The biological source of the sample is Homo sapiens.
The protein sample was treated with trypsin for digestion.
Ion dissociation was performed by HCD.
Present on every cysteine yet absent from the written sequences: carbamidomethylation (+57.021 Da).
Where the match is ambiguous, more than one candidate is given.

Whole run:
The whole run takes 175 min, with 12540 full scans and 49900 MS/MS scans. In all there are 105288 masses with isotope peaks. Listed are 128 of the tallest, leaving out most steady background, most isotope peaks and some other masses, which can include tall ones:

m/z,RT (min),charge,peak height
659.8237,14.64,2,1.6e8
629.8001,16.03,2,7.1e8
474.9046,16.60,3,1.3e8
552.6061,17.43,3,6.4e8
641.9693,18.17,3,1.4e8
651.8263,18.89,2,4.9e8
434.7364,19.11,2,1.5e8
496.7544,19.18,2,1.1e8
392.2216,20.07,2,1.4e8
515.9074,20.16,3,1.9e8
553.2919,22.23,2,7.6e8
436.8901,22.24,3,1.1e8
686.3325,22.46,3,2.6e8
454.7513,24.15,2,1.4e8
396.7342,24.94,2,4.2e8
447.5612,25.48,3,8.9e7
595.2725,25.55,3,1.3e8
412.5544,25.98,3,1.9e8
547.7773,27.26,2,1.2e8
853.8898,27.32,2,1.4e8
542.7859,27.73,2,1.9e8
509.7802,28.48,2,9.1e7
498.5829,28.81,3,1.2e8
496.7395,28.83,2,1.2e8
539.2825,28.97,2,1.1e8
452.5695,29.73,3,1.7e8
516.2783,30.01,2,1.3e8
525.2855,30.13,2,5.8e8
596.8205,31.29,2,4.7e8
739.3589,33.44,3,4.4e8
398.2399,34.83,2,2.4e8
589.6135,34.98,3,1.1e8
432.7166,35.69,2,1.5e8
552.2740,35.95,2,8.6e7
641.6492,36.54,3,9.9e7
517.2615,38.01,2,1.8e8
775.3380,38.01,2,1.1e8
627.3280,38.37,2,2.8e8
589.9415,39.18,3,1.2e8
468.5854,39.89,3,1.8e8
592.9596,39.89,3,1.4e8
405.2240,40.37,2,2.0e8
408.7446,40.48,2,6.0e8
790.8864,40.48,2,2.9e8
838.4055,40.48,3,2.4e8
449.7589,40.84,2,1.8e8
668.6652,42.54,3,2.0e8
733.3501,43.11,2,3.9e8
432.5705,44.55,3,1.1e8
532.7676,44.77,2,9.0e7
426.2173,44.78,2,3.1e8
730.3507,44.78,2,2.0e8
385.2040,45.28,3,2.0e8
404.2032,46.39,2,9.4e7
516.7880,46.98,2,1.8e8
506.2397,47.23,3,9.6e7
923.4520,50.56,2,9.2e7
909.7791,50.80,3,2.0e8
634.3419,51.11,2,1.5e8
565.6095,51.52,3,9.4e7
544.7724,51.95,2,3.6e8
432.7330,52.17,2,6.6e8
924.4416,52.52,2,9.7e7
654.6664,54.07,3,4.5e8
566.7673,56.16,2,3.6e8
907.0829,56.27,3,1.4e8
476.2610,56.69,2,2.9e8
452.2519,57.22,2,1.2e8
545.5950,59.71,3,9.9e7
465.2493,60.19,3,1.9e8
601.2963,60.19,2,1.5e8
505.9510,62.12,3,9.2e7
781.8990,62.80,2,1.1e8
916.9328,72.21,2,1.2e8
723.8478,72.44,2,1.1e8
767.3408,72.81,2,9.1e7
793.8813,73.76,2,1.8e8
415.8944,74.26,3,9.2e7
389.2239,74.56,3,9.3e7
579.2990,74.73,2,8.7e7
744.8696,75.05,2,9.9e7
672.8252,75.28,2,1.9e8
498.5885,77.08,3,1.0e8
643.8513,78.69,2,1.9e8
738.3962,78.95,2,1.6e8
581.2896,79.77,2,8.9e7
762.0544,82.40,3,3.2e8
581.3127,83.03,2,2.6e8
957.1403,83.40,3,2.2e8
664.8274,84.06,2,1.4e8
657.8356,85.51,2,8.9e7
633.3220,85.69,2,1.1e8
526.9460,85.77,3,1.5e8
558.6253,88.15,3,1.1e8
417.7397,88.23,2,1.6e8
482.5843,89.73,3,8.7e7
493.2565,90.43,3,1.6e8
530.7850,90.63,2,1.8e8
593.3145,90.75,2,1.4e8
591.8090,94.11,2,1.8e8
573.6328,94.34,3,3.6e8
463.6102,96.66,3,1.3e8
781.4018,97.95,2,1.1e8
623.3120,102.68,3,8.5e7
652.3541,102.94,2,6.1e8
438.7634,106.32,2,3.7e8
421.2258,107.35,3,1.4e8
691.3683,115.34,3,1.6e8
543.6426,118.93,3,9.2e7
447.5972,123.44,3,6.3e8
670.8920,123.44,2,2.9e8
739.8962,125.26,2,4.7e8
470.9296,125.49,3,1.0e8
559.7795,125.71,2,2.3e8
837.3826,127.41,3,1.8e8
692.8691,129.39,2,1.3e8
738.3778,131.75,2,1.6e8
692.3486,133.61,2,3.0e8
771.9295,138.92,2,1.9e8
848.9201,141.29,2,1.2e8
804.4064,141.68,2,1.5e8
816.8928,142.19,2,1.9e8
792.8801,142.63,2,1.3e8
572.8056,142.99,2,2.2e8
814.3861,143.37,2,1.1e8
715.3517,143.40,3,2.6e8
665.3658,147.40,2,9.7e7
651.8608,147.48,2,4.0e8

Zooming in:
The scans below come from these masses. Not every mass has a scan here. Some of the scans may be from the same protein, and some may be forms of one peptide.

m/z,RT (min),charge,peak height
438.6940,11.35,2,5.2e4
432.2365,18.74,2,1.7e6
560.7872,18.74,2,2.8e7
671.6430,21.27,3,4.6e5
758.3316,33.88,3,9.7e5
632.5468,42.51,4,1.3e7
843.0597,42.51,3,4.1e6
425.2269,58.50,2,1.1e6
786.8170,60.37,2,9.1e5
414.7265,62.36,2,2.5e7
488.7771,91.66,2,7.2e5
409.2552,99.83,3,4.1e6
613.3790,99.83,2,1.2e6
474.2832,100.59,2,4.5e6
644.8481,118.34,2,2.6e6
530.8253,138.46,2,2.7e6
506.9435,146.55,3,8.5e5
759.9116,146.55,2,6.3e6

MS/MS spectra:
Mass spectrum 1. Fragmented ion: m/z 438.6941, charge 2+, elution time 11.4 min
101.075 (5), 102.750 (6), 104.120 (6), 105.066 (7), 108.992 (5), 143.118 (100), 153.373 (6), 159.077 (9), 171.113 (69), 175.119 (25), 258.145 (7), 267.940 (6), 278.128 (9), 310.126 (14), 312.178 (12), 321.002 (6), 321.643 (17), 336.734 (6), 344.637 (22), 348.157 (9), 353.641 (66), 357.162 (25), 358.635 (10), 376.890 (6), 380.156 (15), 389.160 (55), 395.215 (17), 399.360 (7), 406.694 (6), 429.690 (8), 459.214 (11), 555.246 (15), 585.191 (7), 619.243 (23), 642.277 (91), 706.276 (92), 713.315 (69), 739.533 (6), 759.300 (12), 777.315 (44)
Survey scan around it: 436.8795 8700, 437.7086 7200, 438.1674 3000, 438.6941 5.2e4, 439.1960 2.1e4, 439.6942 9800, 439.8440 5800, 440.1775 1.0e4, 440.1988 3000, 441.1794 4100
First choice: VASCM[Oxidation]HR
Conf.: secure
Other contenders: none found
Source protein: Calcium/calmodulin-dependent protein kinase type II subunit alpha (CAMK2A, Q9UQM7)
Assigned peaks:
mz,ion
143.118,a2
706.276,y5
642.277,y5-CH4SO
171.113,b2
713.315,y6-CH4SO
353.641,y5++
389.160,y6++
777.315,y6
175.119,y1
357.162,y6-CH4SO++
619.243,y4
344.637,y5-H2O++
321.643,y5-CH4SO++
395.215,y3-CH4SO
380.156,y6-H2O++
555.246,y4-CH4SO
310.126,y4++
312.178,y2
759.300,y6-H2O
459.214,y3
159.077,int(AS)
278.128,y4-CH4SO++
429.690,precursor-H2O++
258.145,b3
406.694,precursor-CH4SO++

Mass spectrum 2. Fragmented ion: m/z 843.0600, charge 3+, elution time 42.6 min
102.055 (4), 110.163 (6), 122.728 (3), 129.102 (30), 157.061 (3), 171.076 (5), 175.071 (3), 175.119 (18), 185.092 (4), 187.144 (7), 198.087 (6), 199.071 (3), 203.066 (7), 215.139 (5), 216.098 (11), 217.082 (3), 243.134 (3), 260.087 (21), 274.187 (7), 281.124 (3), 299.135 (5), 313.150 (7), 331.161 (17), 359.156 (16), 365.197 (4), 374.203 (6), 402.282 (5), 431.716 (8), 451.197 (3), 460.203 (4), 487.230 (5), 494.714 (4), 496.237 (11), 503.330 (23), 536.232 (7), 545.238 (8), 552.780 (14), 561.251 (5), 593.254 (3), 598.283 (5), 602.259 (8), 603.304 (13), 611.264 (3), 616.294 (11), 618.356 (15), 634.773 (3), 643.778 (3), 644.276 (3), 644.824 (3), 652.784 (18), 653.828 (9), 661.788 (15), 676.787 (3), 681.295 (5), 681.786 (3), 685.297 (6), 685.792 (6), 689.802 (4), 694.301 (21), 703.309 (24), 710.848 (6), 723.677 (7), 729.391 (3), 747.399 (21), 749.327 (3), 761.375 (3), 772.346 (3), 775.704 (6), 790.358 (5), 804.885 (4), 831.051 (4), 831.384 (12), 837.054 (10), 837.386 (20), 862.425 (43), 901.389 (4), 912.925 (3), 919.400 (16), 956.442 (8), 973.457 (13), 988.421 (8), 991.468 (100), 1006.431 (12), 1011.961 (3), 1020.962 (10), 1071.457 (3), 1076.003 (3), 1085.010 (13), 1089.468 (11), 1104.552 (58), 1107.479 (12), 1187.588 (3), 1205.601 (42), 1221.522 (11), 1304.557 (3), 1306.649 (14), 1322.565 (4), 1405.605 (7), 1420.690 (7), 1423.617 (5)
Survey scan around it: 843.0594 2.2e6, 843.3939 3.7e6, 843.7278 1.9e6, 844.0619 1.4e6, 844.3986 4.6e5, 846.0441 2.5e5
First choice: SDGVKESSESTNTTIEDEDTKVR
Conf.: secure
Other contenders: none found
Source protein: Calcium/calmodulin-dependent protein kinase type II subunit alpha (CAMK2A, Q9UQM7)
Assigned peaks:
mz,ion
991.468,y8
1104.552,y9
862.425,y7
1205.601,y10
703.309,b14-H2O++
503.330,y4
747.399,y6
260.087,b3
837.386,precursor-NH3+++
175.119,y1
652.784,b13-H2O++
331.161,a4
359.156,b4
919.400,b9
618.356,y5
661.788,b13++
1306.649,y11
552.780,y9++
603.304,y10++
973.457,y8-H2O
1085.010,y19++
1107.479,b11
1006.431,b10
496.237,y8++
1221.522,b12
216.098,int(TN)
1089.468,b11-H2O
616.294,b6
837.054,precursor-H2O+++
1020.962,y18++
653.828,y11++
545.238,b11-H2O++
956.442,y17++
431.716,y7++
602.259,b12-H2O++
988.421,b10-H2O
1420.690,y12
1405.605,b14-H2O
203.066,b2
274.187,y2
187.144,int(TI-CO)
710.848,y12++
198.087,int(TN-H2O)
374.203,y6++
775.704,y21+++
598.283,b6-H2O
790.358,b8
402.282,y3
215.139,int(TI)
1423.617,b14
487.230,y8-H2O++
804.885,y14++
901.389,b9-H2O
102.055,E immonium
1322.565,b13
494.714,b10-H2O++
460.203,b9++
365.197,y6-H2O++
199.071,int(ES-H2O)
761.375,y13++
1187.588,y10-H2O
175.071,a2
912.925,y16++
772.346,b8-H2O
1011.961,y18-H2O++
644.824,y11-H2O++
243.134,int(IE)
1076.003,y19-H2O++
729.391,y6-H2O
217.082,int(ES)
1304.557,b13-H2O
451.197,b9-H2O++
611.264,b12++

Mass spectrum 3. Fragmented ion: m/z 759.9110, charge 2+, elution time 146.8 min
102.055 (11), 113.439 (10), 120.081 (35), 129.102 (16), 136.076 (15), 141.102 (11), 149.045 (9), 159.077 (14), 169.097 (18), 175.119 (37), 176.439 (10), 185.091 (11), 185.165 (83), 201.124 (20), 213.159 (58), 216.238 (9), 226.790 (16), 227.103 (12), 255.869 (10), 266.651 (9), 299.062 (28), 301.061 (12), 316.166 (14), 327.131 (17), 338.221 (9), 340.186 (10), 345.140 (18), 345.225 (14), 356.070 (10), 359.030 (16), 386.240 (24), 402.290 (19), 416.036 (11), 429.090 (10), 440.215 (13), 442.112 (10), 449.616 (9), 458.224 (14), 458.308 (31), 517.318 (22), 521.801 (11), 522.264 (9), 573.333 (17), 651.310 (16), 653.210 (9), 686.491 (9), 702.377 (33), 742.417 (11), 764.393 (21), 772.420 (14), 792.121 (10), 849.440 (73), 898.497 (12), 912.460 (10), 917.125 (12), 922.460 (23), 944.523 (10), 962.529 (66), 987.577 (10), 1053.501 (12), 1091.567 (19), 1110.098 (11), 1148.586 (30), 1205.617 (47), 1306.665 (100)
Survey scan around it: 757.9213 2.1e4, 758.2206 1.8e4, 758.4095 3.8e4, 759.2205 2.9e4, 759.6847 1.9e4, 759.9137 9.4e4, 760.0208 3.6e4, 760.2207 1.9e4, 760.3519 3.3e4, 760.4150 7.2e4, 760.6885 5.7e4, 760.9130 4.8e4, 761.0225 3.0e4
First choice: LVTGGELFEDIVAR
Conf.: secure
Other contenders: none found
Source protein: Calcium/calmodulin-dependent protein kinase type II subunit alpha (CAMK2A, Q9UQM7) (or a close relative)
Assigned peaks:
mz,ion
1306.665,y12
185.165,a2
849.440,y7
962.529,y8
213.159,b2
1205.617,y11
175.119,y1
120.081,F immonium
702.377,y6
458.308,y4
1148.586,y10
201.124,int(VT)
1091.567,y9
345.140,int(TGGE)
573.333,y5
345.225,y3
159.077,int(TG)
102.055,E immonium
944.523,y8-H2O

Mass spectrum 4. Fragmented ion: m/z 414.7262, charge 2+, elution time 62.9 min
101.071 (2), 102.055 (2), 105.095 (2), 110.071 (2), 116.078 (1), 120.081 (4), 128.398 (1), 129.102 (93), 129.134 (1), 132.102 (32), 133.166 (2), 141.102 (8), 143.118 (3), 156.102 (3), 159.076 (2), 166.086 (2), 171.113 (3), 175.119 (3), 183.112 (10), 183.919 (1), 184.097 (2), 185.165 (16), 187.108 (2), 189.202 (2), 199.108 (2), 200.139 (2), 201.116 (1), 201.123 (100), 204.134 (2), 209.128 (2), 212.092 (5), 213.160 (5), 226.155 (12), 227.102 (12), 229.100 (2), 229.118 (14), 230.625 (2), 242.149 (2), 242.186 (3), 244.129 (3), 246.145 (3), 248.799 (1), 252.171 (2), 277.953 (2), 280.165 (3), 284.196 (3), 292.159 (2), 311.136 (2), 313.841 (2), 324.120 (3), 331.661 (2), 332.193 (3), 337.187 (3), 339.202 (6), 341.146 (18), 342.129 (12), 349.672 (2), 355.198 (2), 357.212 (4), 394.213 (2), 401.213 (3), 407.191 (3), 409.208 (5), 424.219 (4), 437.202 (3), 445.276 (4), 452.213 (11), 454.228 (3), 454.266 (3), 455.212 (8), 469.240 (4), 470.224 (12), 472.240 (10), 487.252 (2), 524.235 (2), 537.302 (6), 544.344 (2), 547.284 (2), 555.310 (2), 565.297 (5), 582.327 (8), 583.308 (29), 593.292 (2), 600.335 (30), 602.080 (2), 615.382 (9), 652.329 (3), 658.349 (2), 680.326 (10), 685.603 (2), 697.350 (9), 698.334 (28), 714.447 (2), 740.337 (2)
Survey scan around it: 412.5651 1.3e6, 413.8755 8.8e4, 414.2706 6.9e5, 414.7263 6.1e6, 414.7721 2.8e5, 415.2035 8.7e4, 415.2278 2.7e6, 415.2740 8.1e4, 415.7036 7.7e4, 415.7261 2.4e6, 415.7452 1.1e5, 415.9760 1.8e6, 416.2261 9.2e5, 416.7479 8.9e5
First choice: DIKPENI
Conf.: outside chance
Other contenders: DLKPENI, outside chance; DLKPENL, outside chance; DIKPENL, outside chance
The I/L forms fit the peaks equally well.
Source protein: Calcium/calmodulin-dependent protein kinase type II subunit alpha (CAMK2A, Q9UQM7) (or a close relative)
Assigned peaks for the first candidate:
mz,ion
201.123,a2
132.102,y1
600.335,y5
583.308,b5
341.146,int(PEN)
229.118,b2
226.155,int(KP)
227.102,int(PE)
680.326,b6-NH3
472.240,y4
697.350,b6
455.212,y4-NH3
582.327,y5-H2O
339.202,b3-H2O
565.297,b5-H2O
469.240,int(KPEN)
357.212,b3
337.187,int(KPE-H2O)
246.145,y2
454.266,b4
454.228,y4-H2O
242.186,int(IK)
199.108,int(PE-CO)
355.198,int(KPE)
555.310,a5
102.055,E immonium
292.159,b5++

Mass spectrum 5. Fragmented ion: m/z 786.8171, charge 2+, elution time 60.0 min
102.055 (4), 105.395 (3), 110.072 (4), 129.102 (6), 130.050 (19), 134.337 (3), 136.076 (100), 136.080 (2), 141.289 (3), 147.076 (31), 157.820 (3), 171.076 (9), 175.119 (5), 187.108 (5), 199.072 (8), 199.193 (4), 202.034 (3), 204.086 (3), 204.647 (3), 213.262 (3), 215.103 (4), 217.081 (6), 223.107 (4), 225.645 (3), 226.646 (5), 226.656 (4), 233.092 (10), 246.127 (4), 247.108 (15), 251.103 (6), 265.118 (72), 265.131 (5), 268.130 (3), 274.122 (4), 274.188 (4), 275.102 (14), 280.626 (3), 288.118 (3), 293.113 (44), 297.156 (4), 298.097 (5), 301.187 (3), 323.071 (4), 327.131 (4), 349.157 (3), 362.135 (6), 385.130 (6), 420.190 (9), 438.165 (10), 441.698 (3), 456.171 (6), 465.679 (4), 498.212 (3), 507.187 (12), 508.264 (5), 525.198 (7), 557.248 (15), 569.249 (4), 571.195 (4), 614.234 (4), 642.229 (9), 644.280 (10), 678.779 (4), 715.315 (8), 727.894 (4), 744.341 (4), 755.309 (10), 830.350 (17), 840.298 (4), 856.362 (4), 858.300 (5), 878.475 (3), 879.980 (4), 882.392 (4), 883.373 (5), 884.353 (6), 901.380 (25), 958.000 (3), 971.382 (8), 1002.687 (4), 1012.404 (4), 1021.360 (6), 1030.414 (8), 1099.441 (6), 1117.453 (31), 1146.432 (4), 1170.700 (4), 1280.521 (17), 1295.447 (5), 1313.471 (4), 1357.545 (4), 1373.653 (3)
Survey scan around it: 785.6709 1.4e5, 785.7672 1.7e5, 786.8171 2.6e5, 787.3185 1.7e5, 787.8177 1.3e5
First choice: EYYSEADASHCIQ
Conf.: secure
Other contenders: none found
Source protein: Calcium/calmodulin-dependent protein kinase type II subunit alpha (CAMK2A, Q9UQM7) (or a close relative)
Assigned peaks:
mz,ion
136.076,Y immonium
265.118,a2
293.113,b2
1117.453,y10
147.076,y1
901.380,y8
130.050,y1-NH3
830.350,y7
1280.521,y11
557.248,y4
275.102,b2-H2O
233.092,int(YS-H2O)
644.280,y5
438.165,b3-H2O
420.190,y3
1030.414,y9
199.072,int(SE-H2O)
715.315,y6
525.198,b4-H2O
251.103,int(YS)
456.171,b3
385.130,int(SHC)
884.353,y8-NH3
1099.441,y10-H2O
217.081,int(SE)
298.097,int(HC)
1295.447,b11-H2O
883.373,y8-H2O
858.300,b7
223.107,int(YS-CO)
327.131,int(YY)
102.055,a1
1012.404,y9-H2O
246.127,int(CI-CO)
1313.471,b11
110.072,H immonium
840.298,b7-H2O
274.122,int(CI)
498.212,int(SHCI)
288.118,int(SEA)
349.157,y6-H2O++

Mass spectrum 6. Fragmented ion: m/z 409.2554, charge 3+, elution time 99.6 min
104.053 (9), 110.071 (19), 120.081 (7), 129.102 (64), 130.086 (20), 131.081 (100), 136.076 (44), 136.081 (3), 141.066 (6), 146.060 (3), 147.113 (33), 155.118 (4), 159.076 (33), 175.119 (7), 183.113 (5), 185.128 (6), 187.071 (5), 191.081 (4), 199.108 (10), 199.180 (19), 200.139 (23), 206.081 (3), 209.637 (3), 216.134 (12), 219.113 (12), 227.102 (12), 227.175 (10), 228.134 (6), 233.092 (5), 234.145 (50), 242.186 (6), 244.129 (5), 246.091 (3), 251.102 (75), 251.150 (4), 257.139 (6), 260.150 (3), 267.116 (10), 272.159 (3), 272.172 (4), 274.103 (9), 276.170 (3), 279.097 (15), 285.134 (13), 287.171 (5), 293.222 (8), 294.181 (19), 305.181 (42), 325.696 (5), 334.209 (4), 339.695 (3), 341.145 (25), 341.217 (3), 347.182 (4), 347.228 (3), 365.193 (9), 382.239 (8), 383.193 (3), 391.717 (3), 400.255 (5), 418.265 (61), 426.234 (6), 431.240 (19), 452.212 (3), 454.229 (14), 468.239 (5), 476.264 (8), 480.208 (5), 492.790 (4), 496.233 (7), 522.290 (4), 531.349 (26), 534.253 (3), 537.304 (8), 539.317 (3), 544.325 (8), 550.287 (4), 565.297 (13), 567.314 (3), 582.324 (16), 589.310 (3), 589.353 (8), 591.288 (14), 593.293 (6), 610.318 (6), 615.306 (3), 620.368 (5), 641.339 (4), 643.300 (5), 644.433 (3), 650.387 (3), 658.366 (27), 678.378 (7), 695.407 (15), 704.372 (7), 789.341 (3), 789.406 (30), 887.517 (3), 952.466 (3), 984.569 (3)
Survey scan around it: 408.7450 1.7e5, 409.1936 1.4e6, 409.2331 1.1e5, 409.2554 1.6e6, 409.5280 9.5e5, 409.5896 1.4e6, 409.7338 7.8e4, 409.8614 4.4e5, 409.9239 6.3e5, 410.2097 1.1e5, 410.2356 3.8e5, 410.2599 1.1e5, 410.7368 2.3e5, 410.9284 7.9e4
First choice: LKPENLLLASK
Conf.: secure
Other contenders: none found
Source protein: Calcium/calmodulin-dependent protein kinase type II subunit alpha (CAMK2A, Q9UQM7) (or a close relative)
Assigned peaks:
mz,ion
129.102,y1-H2O
418.265,y4
234.145,y2
305.181,y3
147.113,y1
531.349,y5
341.145,int(PEN)
130.086,y1-NH3
582.324,b5
695.407,b6
454.229,int(PENL)
565.297,b5-NH3
216.134,y2-H2O
678.378,b6-NH3
242.186,b2
400.255,y4-H2O
287.171,y3-H2O
492.790,y9++
567.314,int(PENLL)
209.637,y4++
272.159,int(LAS)
644.433,y6
984.569,y9
341.217,int(NLL)
339.695,b6-NH3++
887.517,y8

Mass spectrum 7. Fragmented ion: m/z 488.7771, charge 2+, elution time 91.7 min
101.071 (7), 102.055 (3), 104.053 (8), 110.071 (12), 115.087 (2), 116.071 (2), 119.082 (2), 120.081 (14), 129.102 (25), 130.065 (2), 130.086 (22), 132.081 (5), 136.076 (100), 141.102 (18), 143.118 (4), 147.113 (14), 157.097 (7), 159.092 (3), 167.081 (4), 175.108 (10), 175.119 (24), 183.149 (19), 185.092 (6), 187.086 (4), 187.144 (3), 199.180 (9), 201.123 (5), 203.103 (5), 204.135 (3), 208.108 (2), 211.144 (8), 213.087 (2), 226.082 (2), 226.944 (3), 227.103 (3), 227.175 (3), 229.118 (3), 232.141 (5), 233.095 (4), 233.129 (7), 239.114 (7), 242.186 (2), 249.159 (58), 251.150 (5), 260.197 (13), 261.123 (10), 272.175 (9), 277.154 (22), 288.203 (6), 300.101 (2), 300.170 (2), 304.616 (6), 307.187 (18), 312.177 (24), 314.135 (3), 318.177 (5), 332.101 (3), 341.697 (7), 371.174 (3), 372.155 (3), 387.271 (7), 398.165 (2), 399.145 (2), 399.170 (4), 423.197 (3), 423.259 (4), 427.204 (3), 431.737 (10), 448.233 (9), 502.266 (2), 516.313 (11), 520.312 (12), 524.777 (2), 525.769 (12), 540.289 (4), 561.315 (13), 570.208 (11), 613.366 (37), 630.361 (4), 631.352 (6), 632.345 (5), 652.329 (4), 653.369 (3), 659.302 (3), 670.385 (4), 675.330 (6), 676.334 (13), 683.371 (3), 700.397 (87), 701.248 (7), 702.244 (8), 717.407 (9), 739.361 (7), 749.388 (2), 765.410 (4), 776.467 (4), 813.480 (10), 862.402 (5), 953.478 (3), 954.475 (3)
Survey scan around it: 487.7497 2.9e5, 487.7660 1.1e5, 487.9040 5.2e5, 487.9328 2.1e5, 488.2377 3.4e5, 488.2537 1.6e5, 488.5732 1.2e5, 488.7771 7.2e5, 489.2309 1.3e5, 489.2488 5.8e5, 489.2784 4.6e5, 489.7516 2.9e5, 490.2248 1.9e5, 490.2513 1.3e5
First choice: YLSPEVLR
Conf.: secure
Other contenders: none found
Source protein: Calcium/calmodulin-dependent protein kinase type II subunit alpha (CAMK2A, Q9UQM7) (or a close relative)
Assigned peaks:
mz,ion
136.076,Y immonium
700.397,y6
249.159,a2
613.366,y5
175.119,y1
277.154,b2
307.187,y5++
516.313,y4
813.480,y7
387.271,y3
341.697,y6-H2O++
157.097,int(SP-CO)
185.092,int(SP)
288.203,y2
201.123,int(LS)
167.081,int(SP-H2O)
229.118,int(EV)
227.103,int(PE)
683.371,y6-NH3
314.135,int(SPE)
102.055,E immonium

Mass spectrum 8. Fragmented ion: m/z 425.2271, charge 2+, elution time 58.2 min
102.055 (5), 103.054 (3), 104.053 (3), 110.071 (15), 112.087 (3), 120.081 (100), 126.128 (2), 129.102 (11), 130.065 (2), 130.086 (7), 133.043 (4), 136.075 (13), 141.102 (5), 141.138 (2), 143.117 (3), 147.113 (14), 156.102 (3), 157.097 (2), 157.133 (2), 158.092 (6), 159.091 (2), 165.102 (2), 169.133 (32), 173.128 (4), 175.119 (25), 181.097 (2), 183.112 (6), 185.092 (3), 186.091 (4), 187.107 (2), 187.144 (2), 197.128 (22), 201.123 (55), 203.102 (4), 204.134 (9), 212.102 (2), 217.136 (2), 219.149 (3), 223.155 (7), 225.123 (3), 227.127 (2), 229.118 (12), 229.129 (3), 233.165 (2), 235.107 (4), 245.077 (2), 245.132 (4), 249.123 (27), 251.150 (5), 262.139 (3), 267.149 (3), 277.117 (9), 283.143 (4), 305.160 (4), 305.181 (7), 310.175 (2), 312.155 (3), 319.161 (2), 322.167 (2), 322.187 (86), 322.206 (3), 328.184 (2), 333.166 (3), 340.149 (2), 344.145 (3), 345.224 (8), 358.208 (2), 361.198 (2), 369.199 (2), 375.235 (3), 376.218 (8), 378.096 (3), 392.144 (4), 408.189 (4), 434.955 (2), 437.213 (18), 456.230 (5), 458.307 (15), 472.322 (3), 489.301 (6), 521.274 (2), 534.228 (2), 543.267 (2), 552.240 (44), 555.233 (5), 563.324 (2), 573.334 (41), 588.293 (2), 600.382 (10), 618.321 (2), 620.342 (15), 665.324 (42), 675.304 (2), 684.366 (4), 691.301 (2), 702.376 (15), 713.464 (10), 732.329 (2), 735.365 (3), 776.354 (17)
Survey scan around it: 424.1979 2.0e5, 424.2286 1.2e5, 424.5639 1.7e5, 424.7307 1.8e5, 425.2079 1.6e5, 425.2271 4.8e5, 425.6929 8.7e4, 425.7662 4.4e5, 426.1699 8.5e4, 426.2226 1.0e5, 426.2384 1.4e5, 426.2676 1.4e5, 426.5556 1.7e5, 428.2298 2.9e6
Against scan 3, this peptide measures about 669.37 Da lighter. Shared peaks include that scan's y1, y3, y4, y5 and y6.
First choice: FEDIVAR
Conf.: secure
Other contenders: none found
Source protein: Calcium/calmodulin-dependent protein kinase type II subunit alpha (CAMK2A, Q9UQM7) (or a close relative)
Assigned peaks:
mz,ion
120.081,F immonium
573.334,y5
249.123,a2
175.119,y1
702.376,y6
458.307,y4
277.117,b2
345.224,y3
158.092,y1-NH3
102.055,E immonium
392.144,b3
684.366,y6-H2O
229.129,y2-NH3
112.087,R-NH3 immonium
328.184,int(DIV)

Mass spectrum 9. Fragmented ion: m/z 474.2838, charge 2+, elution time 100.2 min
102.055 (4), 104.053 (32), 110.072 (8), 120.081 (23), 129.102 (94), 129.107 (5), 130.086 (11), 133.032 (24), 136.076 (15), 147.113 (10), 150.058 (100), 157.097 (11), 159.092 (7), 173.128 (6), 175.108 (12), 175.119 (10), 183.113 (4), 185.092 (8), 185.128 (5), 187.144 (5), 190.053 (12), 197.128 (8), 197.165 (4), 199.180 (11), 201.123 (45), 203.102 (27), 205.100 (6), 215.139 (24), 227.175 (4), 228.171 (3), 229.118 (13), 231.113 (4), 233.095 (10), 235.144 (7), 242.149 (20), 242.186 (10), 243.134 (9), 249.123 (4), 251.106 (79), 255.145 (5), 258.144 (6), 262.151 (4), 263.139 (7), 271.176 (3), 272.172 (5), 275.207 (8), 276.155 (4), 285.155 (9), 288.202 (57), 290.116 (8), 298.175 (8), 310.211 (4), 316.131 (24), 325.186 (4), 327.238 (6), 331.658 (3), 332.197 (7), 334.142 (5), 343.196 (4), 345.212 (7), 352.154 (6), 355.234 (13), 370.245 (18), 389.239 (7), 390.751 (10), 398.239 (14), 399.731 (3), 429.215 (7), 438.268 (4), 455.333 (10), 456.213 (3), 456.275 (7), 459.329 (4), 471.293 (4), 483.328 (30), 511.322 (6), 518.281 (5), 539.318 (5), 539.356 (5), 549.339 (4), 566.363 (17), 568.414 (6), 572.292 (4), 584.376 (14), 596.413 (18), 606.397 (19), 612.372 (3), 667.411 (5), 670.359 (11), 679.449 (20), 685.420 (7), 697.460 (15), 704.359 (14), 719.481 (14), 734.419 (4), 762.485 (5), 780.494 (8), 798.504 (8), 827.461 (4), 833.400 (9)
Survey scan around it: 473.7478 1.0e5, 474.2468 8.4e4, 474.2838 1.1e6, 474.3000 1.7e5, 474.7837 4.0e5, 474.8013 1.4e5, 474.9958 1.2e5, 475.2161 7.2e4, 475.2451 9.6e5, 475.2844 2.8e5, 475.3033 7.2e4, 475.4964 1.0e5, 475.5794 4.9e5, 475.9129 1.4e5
First choice: LKGAILTTM
Conf.: secure
Other contenders: none found
Source protein: Calcium/calmodulin-dependent protein kinase type II subunit alpha (CAMK2A, Q9UQM7) (or a close relative)
Assigned peaks:
mz,ion
150.058,y1
251.106,y2
104.053,M immonium
483.328,b5
679.449,b7-H2O
242.149,int(GAI)
596.413,b6
370.245,b4
697.460,b7
355.234,int(GAIL)
390.751,b8-H2O++
455.333,a5
242.186,b2
233.095,y2-H2O
798.504,b8
780.494,b8-H2O
352.154,y3
568.414,a6
334.142,y3-H2O

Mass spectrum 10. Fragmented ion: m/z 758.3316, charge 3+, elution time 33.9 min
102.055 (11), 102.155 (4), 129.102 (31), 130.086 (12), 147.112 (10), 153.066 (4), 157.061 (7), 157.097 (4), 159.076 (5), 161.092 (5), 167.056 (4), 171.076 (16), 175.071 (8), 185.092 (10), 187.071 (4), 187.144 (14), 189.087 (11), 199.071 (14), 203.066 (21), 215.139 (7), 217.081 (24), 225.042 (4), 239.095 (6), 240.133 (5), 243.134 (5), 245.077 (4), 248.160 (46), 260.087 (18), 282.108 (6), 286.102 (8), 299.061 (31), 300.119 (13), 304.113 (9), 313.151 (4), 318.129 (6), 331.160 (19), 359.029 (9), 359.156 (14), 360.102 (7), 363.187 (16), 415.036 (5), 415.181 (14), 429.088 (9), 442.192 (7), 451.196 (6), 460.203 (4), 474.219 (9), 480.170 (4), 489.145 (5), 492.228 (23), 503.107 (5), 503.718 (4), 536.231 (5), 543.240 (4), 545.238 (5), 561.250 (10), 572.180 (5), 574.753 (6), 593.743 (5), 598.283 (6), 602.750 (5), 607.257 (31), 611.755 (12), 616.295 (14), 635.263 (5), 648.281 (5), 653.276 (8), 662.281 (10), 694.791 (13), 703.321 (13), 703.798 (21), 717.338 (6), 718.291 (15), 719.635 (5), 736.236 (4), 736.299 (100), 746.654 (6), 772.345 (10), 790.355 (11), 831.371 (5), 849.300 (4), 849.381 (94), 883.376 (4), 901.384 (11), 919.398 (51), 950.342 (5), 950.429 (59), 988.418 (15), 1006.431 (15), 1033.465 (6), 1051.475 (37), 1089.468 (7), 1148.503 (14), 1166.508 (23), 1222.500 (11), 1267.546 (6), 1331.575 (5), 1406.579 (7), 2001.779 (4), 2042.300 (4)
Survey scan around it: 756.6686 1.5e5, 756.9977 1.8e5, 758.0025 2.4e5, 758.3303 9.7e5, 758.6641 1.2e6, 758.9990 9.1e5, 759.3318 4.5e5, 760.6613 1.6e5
Against scan 2, the neutral mass is about 254.19 Da lighter. Recurring here: that scan's b2, b3, b4, b6, b8, b9, b9++ and b10. Moved by the same mass: that scan's y12 to 1166.508 (y10 here).
First choice: SDGVKESSESTN[Deamidated]TTIEDEDTK
Conf.: secure
Other contenders: none found
Source protein: Calcium/calmodulin-dependent protein kinase type II subunit alpha (CAMK2A, Q9UQM7)
Assigned peaks:
mz,ion
736.299,y6
849.381,y7
950.429,y8
919.398,b9
248.160,y2
1051.475,y9
607.257,y5
129.102,y1-H2O
217.081,int(ES)
492.228,y4
1166.508,y10
203.066,b2
703.798,b14-H2O++
331.160,a4
260.087,b3
171.076,int(ST-H2O)
363.187,y3
718.291,y6-H2O
1006.431,b10
988.418,b10-H2O
199.071,int(ES-H2O)
616.295,b6
359.156,b4
1148.503,y10-H2O
187.144,int(TI-CO)
703.321,b7
300.119,int(EST-H2O)
611.755,b12++
130.086,y1-NH3
1222.500,b12
189.087,int(ST)
102.055,E immonium
901.384,b9-H2O
790.355,b8
147.112,y1
772.345,b8-H2O
662.281,b13++
474.219,y4-H2O
304.113,int(ESS)
653.276,b13-H2O++
175.071,a2
286.102,int(ESS-H2O)
1089.468,b11-H2O
1406.579,b14-H2O
360.102,int(DED)
215.139,int(TI)
318.129,int(EST)
1033.465,y9-H2O
451.196,b9-H2O++
574.753,y10-H2O++
598.283,b6-H2O
1267.546,y11
545.238,b11-H2O++
489.145,int(EDED)
831.371,y7-H2O
602.750,b12-H2O++
161.092,int(ST-CO)
243.134,int(IE)
503.718,b10++
245.077,int(ED)
157.097,int(GV)
460.203,b9++

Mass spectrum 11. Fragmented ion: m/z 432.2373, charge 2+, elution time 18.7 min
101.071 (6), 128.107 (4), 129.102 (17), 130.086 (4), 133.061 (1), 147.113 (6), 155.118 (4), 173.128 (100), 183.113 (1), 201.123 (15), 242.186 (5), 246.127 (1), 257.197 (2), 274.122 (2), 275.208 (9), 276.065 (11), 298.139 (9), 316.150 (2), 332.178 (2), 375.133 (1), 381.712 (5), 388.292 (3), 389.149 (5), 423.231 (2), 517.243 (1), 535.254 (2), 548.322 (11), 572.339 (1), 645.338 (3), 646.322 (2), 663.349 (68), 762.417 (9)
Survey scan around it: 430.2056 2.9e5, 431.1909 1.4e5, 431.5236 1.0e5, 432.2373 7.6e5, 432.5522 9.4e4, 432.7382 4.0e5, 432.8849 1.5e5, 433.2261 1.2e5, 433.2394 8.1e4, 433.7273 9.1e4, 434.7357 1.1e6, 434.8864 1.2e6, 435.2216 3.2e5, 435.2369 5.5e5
First choice: TVDCLKK
Conf.: secure
Other contenders: none found
Source protein: Calcium/calmodulin-dependent protein kinase type II subunit alpha (CAMK2A, Q9UQM7) (or a close relative)
Assigned peaks:
mz,ion
173.128,a2
663.349,y5
129.102,y1-H2O
201.123,b2
276.065,int(DC)
548.322,y4
762.417,y6
275.208,y2
298.139,b3-H2O
147.113,y1
242.186,int(LK)
389.149,int(DCL)
381.712,y6++
130.086,y1-NH3
388.292,y3
645.338,y5-H2O
332.178,y5++
646.322,y5-NH3
423.231,precursor-H2O++
257.197,y2-H2O
316.150,b3
274.122,int(CL)
375.133,int(VDC)
246.127,int(CL-CO)
183.113,b2-H2O
517.243,int(DCLK)

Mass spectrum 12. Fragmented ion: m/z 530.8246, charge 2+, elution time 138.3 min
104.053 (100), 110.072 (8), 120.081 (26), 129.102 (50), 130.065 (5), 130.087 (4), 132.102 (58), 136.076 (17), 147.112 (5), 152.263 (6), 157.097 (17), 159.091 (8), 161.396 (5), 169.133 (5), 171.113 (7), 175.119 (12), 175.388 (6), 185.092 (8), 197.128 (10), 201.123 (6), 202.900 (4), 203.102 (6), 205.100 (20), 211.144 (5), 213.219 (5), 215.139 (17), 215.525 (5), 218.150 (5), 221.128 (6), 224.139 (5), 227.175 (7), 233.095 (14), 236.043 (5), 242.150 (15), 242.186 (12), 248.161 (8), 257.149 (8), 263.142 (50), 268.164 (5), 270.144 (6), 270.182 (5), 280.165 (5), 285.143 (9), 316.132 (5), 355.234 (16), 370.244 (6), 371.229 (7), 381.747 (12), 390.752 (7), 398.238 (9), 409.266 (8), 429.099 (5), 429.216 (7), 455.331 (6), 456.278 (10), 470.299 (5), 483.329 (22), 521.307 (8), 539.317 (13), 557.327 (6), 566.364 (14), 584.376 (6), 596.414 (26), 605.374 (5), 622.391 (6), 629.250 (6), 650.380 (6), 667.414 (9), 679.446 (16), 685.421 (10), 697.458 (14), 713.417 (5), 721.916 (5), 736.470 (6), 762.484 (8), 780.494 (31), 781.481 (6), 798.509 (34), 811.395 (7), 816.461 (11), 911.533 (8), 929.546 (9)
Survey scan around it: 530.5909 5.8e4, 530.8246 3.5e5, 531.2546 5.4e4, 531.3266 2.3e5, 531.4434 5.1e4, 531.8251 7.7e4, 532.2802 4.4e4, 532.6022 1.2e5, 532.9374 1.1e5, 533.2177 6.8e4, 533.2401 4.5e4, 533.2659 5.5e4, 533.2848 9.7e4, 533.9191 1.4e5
Relative to scan 9, the neutral mass is about 113.08 Da heavier. Shared peaks include scan 9's b2, b4, b5, b6, b7 and b8. Shifted by that mass: that scan's y1 to 263.142 (y2 here).
First choice: LKGAILTTML
Conf.: secure
Other contenders: none found
Source protein: Calcium/calmodulin-dependent protein kinase type II subunit alpha (CAMK2A, Q9UQM7) (or a close relative)
Assigned peaks:
mz,ion
104.053,M immonium
132.102,y1
263.142,y2
798.509,b8
780.494,b8-H2O
596.414,b6
483.329,b5
205.100,int(TM-CO)
215.139,int(LT)
679.446,b7-H2O
355.234,int(GAIL)
242.150,int(GAI)
697.458,b7
233.095,int(TM)
242.186,b2
197.128,int(LT-H2O)
929.546,b9
185.092,int(TT-H2O)
911.533,b9-H2O
227.175,int(IL)
390.752,b8-H2O++
455.331,a5
203.102,int(TT)
370.244,b4
781.481,b8-NH3

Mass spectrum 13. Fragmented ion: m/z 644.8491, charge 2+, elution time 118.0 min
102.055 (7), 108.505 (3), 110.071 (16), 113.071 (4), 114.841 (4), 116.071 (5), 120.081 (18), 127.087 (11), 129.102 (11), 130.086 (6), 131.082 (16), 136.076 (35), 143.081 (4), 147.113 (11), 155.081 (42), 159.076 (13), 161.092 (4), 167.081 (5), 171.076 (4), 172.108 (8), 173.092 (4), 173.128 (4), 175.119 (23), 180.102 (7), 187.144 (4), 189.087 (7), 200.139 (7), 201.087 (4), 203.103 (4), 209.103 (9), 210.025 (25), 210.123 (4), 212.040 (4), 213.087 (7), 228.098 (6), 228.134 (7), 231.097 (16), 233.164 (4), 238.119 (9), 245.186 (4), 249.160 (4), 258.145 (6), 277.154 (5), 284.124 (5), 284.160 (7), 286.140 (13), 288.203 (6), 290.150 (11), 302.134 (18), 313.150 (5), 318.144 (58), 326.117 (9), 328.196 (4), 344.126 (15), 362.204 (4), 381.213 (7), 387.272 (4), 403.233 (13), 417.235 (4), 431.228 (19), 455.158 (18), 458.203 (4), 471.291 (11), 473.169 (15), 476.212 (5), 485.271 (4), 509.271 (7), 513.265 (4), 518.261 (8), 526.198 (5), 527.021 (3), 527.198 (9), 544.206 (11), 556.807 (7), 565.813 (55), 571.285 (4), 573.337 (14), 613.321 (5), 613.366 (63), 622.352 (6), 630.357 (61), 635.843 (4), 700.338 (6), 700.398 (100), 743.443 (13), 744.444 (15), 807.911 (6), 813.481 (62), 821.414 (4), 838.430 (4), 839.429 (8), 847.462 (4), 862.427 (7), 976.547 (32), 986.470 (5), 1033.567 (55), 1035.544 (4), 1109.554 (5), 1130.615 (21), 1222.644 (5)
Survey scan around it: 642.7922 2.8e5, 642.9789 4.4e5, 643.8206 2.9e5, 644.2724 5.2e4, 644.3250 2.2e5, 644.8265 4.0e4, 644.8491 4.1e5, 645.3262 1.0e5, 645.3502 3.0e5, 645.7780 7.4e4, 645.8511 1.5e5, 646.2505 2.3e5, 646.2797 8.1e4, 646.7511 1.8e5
Compared with scan 7, the neutral mass is about 312.14 Da heavier. The peaks in common include scan 7's y1, y2, y3, y5, y6 and y7.
First choice: GTPGYLSPEVLR
Conf.: secure
Other contenders: none found
Source protein: Calcium/calmodulin-dependent protein kinase type II subunit alpha (CAMK2A, Q9UQM7) (or a close relative)
Assigned peaks:
mz,ion
700.398,y6
613.366,y5
813.481,y7
318.144,int(PGY)
1033.567,y9
565.813,y10++
155.081,int(PG)
136.076,Y immonium
976.547,y8
175.119,y1
1130.615,y10
431.228,int(PGYL)
131.082,a2
159.076,b2
127.087,int(PG-CO)
238.119,b3-H2O
518.261,int(PGYLS)
102.055,E immonium
556.807,y10-H2O++
228.134,a3
288.203,y2
313.150,b4
277.154,int(YL)
476.212,b5
458.203,b5-H2O
387.272,y3
249.160,int(YL-CO)
571.285,b6-H2O
635.843,precursor-H2O++

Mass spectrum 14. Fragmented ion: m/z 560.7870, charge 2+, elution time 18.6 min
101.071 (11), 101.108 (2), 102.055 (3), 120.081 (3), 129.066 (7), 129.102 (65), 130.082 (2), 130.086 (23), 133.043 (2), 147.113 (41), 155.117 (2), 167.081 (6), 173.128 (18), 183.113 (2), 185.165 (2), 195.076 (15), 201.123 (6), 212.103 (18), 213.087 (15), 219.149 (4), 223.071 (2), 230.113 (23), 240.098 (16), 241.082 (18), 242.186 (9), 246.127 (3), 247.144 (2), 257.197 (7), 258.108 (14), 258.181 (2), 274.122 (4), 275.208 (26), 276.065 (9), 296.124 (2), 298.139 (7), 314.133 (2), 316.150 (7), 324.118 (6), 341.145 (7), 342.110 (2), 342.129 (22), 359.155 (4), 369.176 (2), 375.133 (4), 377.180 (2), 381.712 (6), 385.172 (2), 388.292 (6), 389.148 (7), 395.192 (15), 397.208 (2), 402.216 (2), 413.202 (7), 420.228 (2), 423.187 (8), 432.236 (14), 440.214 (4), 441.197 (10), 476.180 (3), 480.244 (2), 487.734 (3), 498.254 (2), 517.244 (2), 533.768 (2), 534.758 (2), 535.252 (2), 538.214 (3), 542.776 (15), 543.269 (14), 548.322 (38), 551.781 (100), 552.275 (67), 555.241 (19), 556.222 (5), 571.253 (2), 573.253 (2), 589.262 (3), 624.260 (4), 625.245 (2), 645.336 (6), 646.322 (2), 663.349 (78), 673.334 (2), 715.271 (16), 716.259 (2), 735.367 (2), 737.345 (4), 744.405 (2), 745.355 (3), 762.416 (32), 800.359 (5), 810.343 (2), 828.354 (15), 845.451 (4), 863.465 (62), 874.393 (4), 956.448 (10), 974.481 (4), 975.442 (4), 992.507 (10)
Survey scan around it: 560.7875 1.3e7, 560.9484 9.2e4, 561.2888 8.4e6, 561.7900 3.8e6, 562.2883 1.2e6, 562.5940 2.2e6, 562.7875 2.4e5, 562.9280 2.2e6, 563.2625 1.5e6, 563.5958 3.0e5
Against scan 11, this peptide measures about 257.10 Da heavier. The two peak together, so the shorter may have broken off the longer in the ion source. Shared peaks include that scan's y1, y2, y3, y4, y5, y6 and y6++. Moved by the same mass: scan 11's b3 to 573.253 (b5 here).
First choice: QETVDCLKK
Conf.: secure
Other contenders: none found
Source protein: Calcium/calmodulin-dependent protein kinase type II subunit alpha (CAMK2A, Q9UQM7) (or a close relative)
Assigned peaks:
mz,ion
551.781,precursor-H2O++
663.349,y5
552.275,precursor-NH3++
129.102,y1-H2O
863.465,y7
147.113,y1
548.322,y4
762.416,y6
275.208,y2
230.113,a2
130.086,y1-NH3
342.129,b3-NH3
555.241,b5-H2O
173.128,int(TV-CO)
241.082,b2-NH3
715.271,b6-H2O
240.098,b2-H2O
828.354,b7-H2O
432.236,y7++
258.108,b2
101.071,a1
956.448,b8-H2O
441.197,b4-NH3
992.507,y8
242.186,int(LK)
276.065,int(DC)
257.197,y2-H2O
316.150,int(TVD)
298.139,int(TVD-H2O)
389.148,int(DCL)
341.145,b3-H2O
388.292,y3
645.336,y5-H2O
381.712,y6++
201.123,int(TV)
556.222,b5-NH3
359.155,b3
440.214,b4-H2O
375.133,int(VDC)
274.122,int(CL)
845.451,y7-H2O
102.055,E immonium
476.180,int(TVDC)
487.734,b8++
246.127,int(CL-CO)
573.253,b5
646.322,y5-NH3
101.108,K immonium
716.259,b6-NH3
517.244,int(DCLK)
402.216,int(CLK)
133.043,C(cam) immonium
183.113,int(TV-H2O)
258.181,y2-NH3
744.405,y6-H2O

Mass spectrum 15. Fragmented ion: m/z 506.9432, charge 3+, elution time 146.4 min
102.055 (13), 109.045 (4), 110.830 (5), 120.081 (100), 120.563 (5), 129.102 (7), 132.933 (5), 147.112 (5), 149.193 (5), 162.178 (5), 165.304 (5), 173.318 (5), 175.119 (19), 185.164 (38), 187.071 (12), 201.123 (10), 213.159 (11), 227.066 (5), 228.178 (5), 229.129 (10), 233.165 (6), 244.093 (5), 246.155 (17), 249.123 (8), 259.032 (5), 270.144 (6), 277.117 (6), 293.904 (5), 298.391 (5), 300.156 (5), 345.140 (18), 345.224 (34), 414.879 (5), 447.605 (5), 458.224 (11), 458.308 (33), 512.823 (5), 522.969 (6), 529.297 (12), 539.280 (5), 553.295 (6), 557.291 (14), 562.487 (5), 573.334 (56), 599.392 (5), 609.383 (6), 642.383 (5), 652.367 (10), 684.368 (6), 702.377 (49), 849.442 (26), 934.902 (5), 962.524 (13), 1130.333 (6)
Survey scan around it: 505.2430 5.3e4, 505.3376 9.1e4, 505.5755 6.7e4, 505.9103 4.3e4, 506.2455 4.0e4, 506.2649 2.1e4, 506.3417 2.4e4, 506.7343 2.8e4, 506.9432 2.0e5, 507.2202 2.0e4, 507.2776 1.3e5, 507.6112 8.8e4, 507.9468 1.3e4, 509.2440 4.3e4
Same neutral mass as scan 3, at another charge and at about the same time. Shared peaks include that scan's b2, y1, y3, y4, y5, y6, y7 and y8.
First choice: LVTGGELFEDIVAR
Conf.: secure
Other contenders: none found
Source protein: Calcium/calmodulin-dependent protein kinase type II subunit alpha (CAMK2A, Q9UQM7) (or a close relative)
Assigned peaks:
mz,ion
120.081,F immonium
573.334,y5
702.377,y6
185.164,a2
345.224,y3
458.308,y4
849.442,y7
175.119,y1
345.140,int(TGGE)
246.155,y2
557.291,b6
102.055,E immonium
962.524,y8
187.071,int(GE)
529.297,a6
213.159,b2
201.123,int(VT)
229.129,y2-NH3
652.367,b7-H2O
249.123,int(FE-CO)
684.368,y6-H2O
277.117,int(FE)
244.093,int(GGE)
539.280,b6-H2O
300.156,int(GEL)

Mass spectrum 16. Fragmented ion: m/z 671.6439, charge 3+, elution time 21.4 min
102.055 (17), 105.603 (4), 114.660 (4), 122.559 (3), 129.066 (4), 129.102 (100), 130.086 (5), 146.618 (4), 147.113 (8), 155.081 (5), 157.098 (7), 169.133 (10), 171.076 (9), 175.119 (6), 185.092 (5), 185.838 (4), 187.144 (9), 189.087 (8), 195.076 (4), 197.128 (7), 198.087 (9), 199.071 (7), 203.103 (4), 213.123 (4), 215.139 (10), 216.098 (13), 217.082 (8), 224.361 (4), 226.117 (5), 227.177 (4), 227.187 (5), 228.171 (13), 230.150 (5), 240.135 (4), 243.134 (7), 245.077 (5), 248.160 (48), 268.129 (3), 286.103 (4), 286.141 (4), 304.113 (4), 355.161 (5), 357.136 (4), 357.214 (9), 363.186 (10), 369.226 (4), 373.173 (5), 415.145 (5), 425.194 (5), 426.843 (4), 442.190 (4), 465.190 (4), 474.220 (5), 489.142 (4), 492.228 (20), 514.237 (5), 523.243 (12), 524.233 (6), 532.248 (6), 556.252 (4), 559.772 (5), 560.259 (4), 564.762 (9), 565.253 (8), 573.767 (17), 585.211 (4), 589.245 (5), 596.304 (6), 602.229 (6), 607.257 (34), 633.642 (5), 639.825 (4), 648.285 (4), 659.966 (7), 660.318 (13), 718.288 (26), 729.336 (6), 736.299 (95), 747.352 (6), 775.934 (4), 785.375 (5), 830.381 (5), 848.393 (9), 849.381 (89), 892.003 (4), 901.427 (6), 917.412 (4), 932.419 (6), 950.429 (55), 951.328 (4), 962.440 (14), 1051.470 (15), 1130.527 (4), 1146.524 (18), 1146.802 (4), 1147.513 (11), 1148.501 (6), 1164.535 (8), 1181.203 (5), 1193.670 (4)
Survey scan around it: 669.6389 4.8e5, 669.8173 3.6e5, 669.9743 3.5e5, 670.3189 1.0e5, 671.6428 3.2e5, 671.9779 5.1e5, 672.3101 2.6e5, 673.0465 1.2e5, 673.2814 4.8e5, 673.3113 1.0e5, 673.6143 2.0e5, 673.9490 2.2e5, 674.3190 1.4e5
Against scan 10, the neutral mass is about 260.06 Da lighter. Recurring here: scan 10's y2, y3, y4, y5, y6, y7, y8 and y9. Moved by the same mass, divided by the ion's charge: scan 10's b12 to 962.440 (b9 here), b13++ to 532.248 (b10++ here).
First choice: VKESSESTNTTIEDEDTK
Conf.: secure
Other contenders: none found
Source protein: Calcium/calmodulin-dependent protein kinase type II subunit alpha (CAMK2A, Q9UQM7)
Assigned peaks:
mz,ion
129.102,y1-H2O
736.299,y6
849.381,y7
950.429,y8
248.160,y2
607.257,y5
718.288,y6-H2O
492.228,y4
1146.524,b11-H2O
102.055,E immonium
573.767,b11-H2O++
1051.470,y9
962.440,b9
228.171,b2
216.098,int(TN)
660.318,b6
523.243,b10-H2O++
1147.513,b11-NH3
363.186,y3
215.139,int(TI)
848.393,b8
171.076,int(ST-H2O)
198.087,int(TN-H2O)
357.214,b3
187.144,int(TI-CO)
217.082,int(ES)
147.113,y1
189.087,int(ST)
1164.535,b11
199.071,int(ES-H2O)
243.134,int(IE)
197.128,int(TI-H2O)
1148.501,y10-NH3
932.419,y8-H2O
532.248,b10++
747.352,b7
729.336,b7-H2O
130.086,y1-NH3
245.077,int(ED)
185.092,int(TT-H2O)
589.245,y5-H2O
230.150,y2-H2O
830.381,b8-H2O
474.220,y4-H2O
425.194,y7++
489.142,int(EDED)
304.113,int(ESS)
203.103,int(TT)
286.103,int(ESS-H2O)

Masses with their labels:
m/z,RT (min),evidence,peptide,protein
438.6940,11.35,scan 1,VASCM[Oxidation]HR,CAMK2A
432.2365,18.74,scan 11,TVDCLKK,CAMK2A (or a close relative)
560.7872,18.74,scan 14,QETVDCLKK,CAMK2A (or a close relative)
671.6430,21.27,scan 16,VKESSESTNTTIEDEDTK,CAMK2A
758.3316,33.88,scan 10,SDGVKESSESTN[Deamidated]TTIEDEDTK,CAMK2A
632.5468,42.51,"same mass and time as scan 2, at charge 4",SDGVKESSESTNTTIEDEDTKVR,CAMK2A
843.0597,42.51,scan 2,SDGVKESSESTNTTIEDEDTKVR,CAMK2A
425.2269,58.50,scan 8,FEDIVAR,CAMK2A (or a close relative)
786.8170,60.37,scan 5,EYYSEADASHCIQ,CAMK2A (or a close relative)
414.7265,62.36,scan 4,DIKPENI (I or L uncertain),CAMK2A (or a close relative)
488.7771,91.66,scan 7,YLSPEVLR,CAMK2A (or a close relative)
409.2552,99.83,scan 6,LKPENLLLASK,CAMK2A (or a close relative)
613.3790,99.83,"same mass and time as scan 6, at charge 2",LKPENLLLASK,CAMK2A (or a close relative)
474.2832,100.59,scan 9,LKGAILTTM,CAMK2A (or a close relative)
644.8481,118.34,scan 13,GTPGYLSPEVLR,CAMK2A (or a close relative)
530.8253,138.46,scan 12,LKGAILTTML,CAMK2A (or a close relative)
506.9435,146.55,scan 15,LVTGGELFEDIVAR,CAMK2A (or a close relative)
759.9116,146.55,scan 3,LVTGGELFEDIVAR,CAMK2A (or a close relative)

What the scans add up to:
- Scans 1, 2, 3, 4, 5, 6, 7, 8, 9, 10, 11, 12, 13, 14, 15 and 16: 15 peptides of Calcium/calmodulin-dependent protein kinase type II subunit alpha (CAMK2A, Q9UQM7). These scans cover residues 91-117, 135-146, 175-186, 277-292, 299-308 and 324-346 of its 478 residues. 11 of the peptides could also come from a close relative.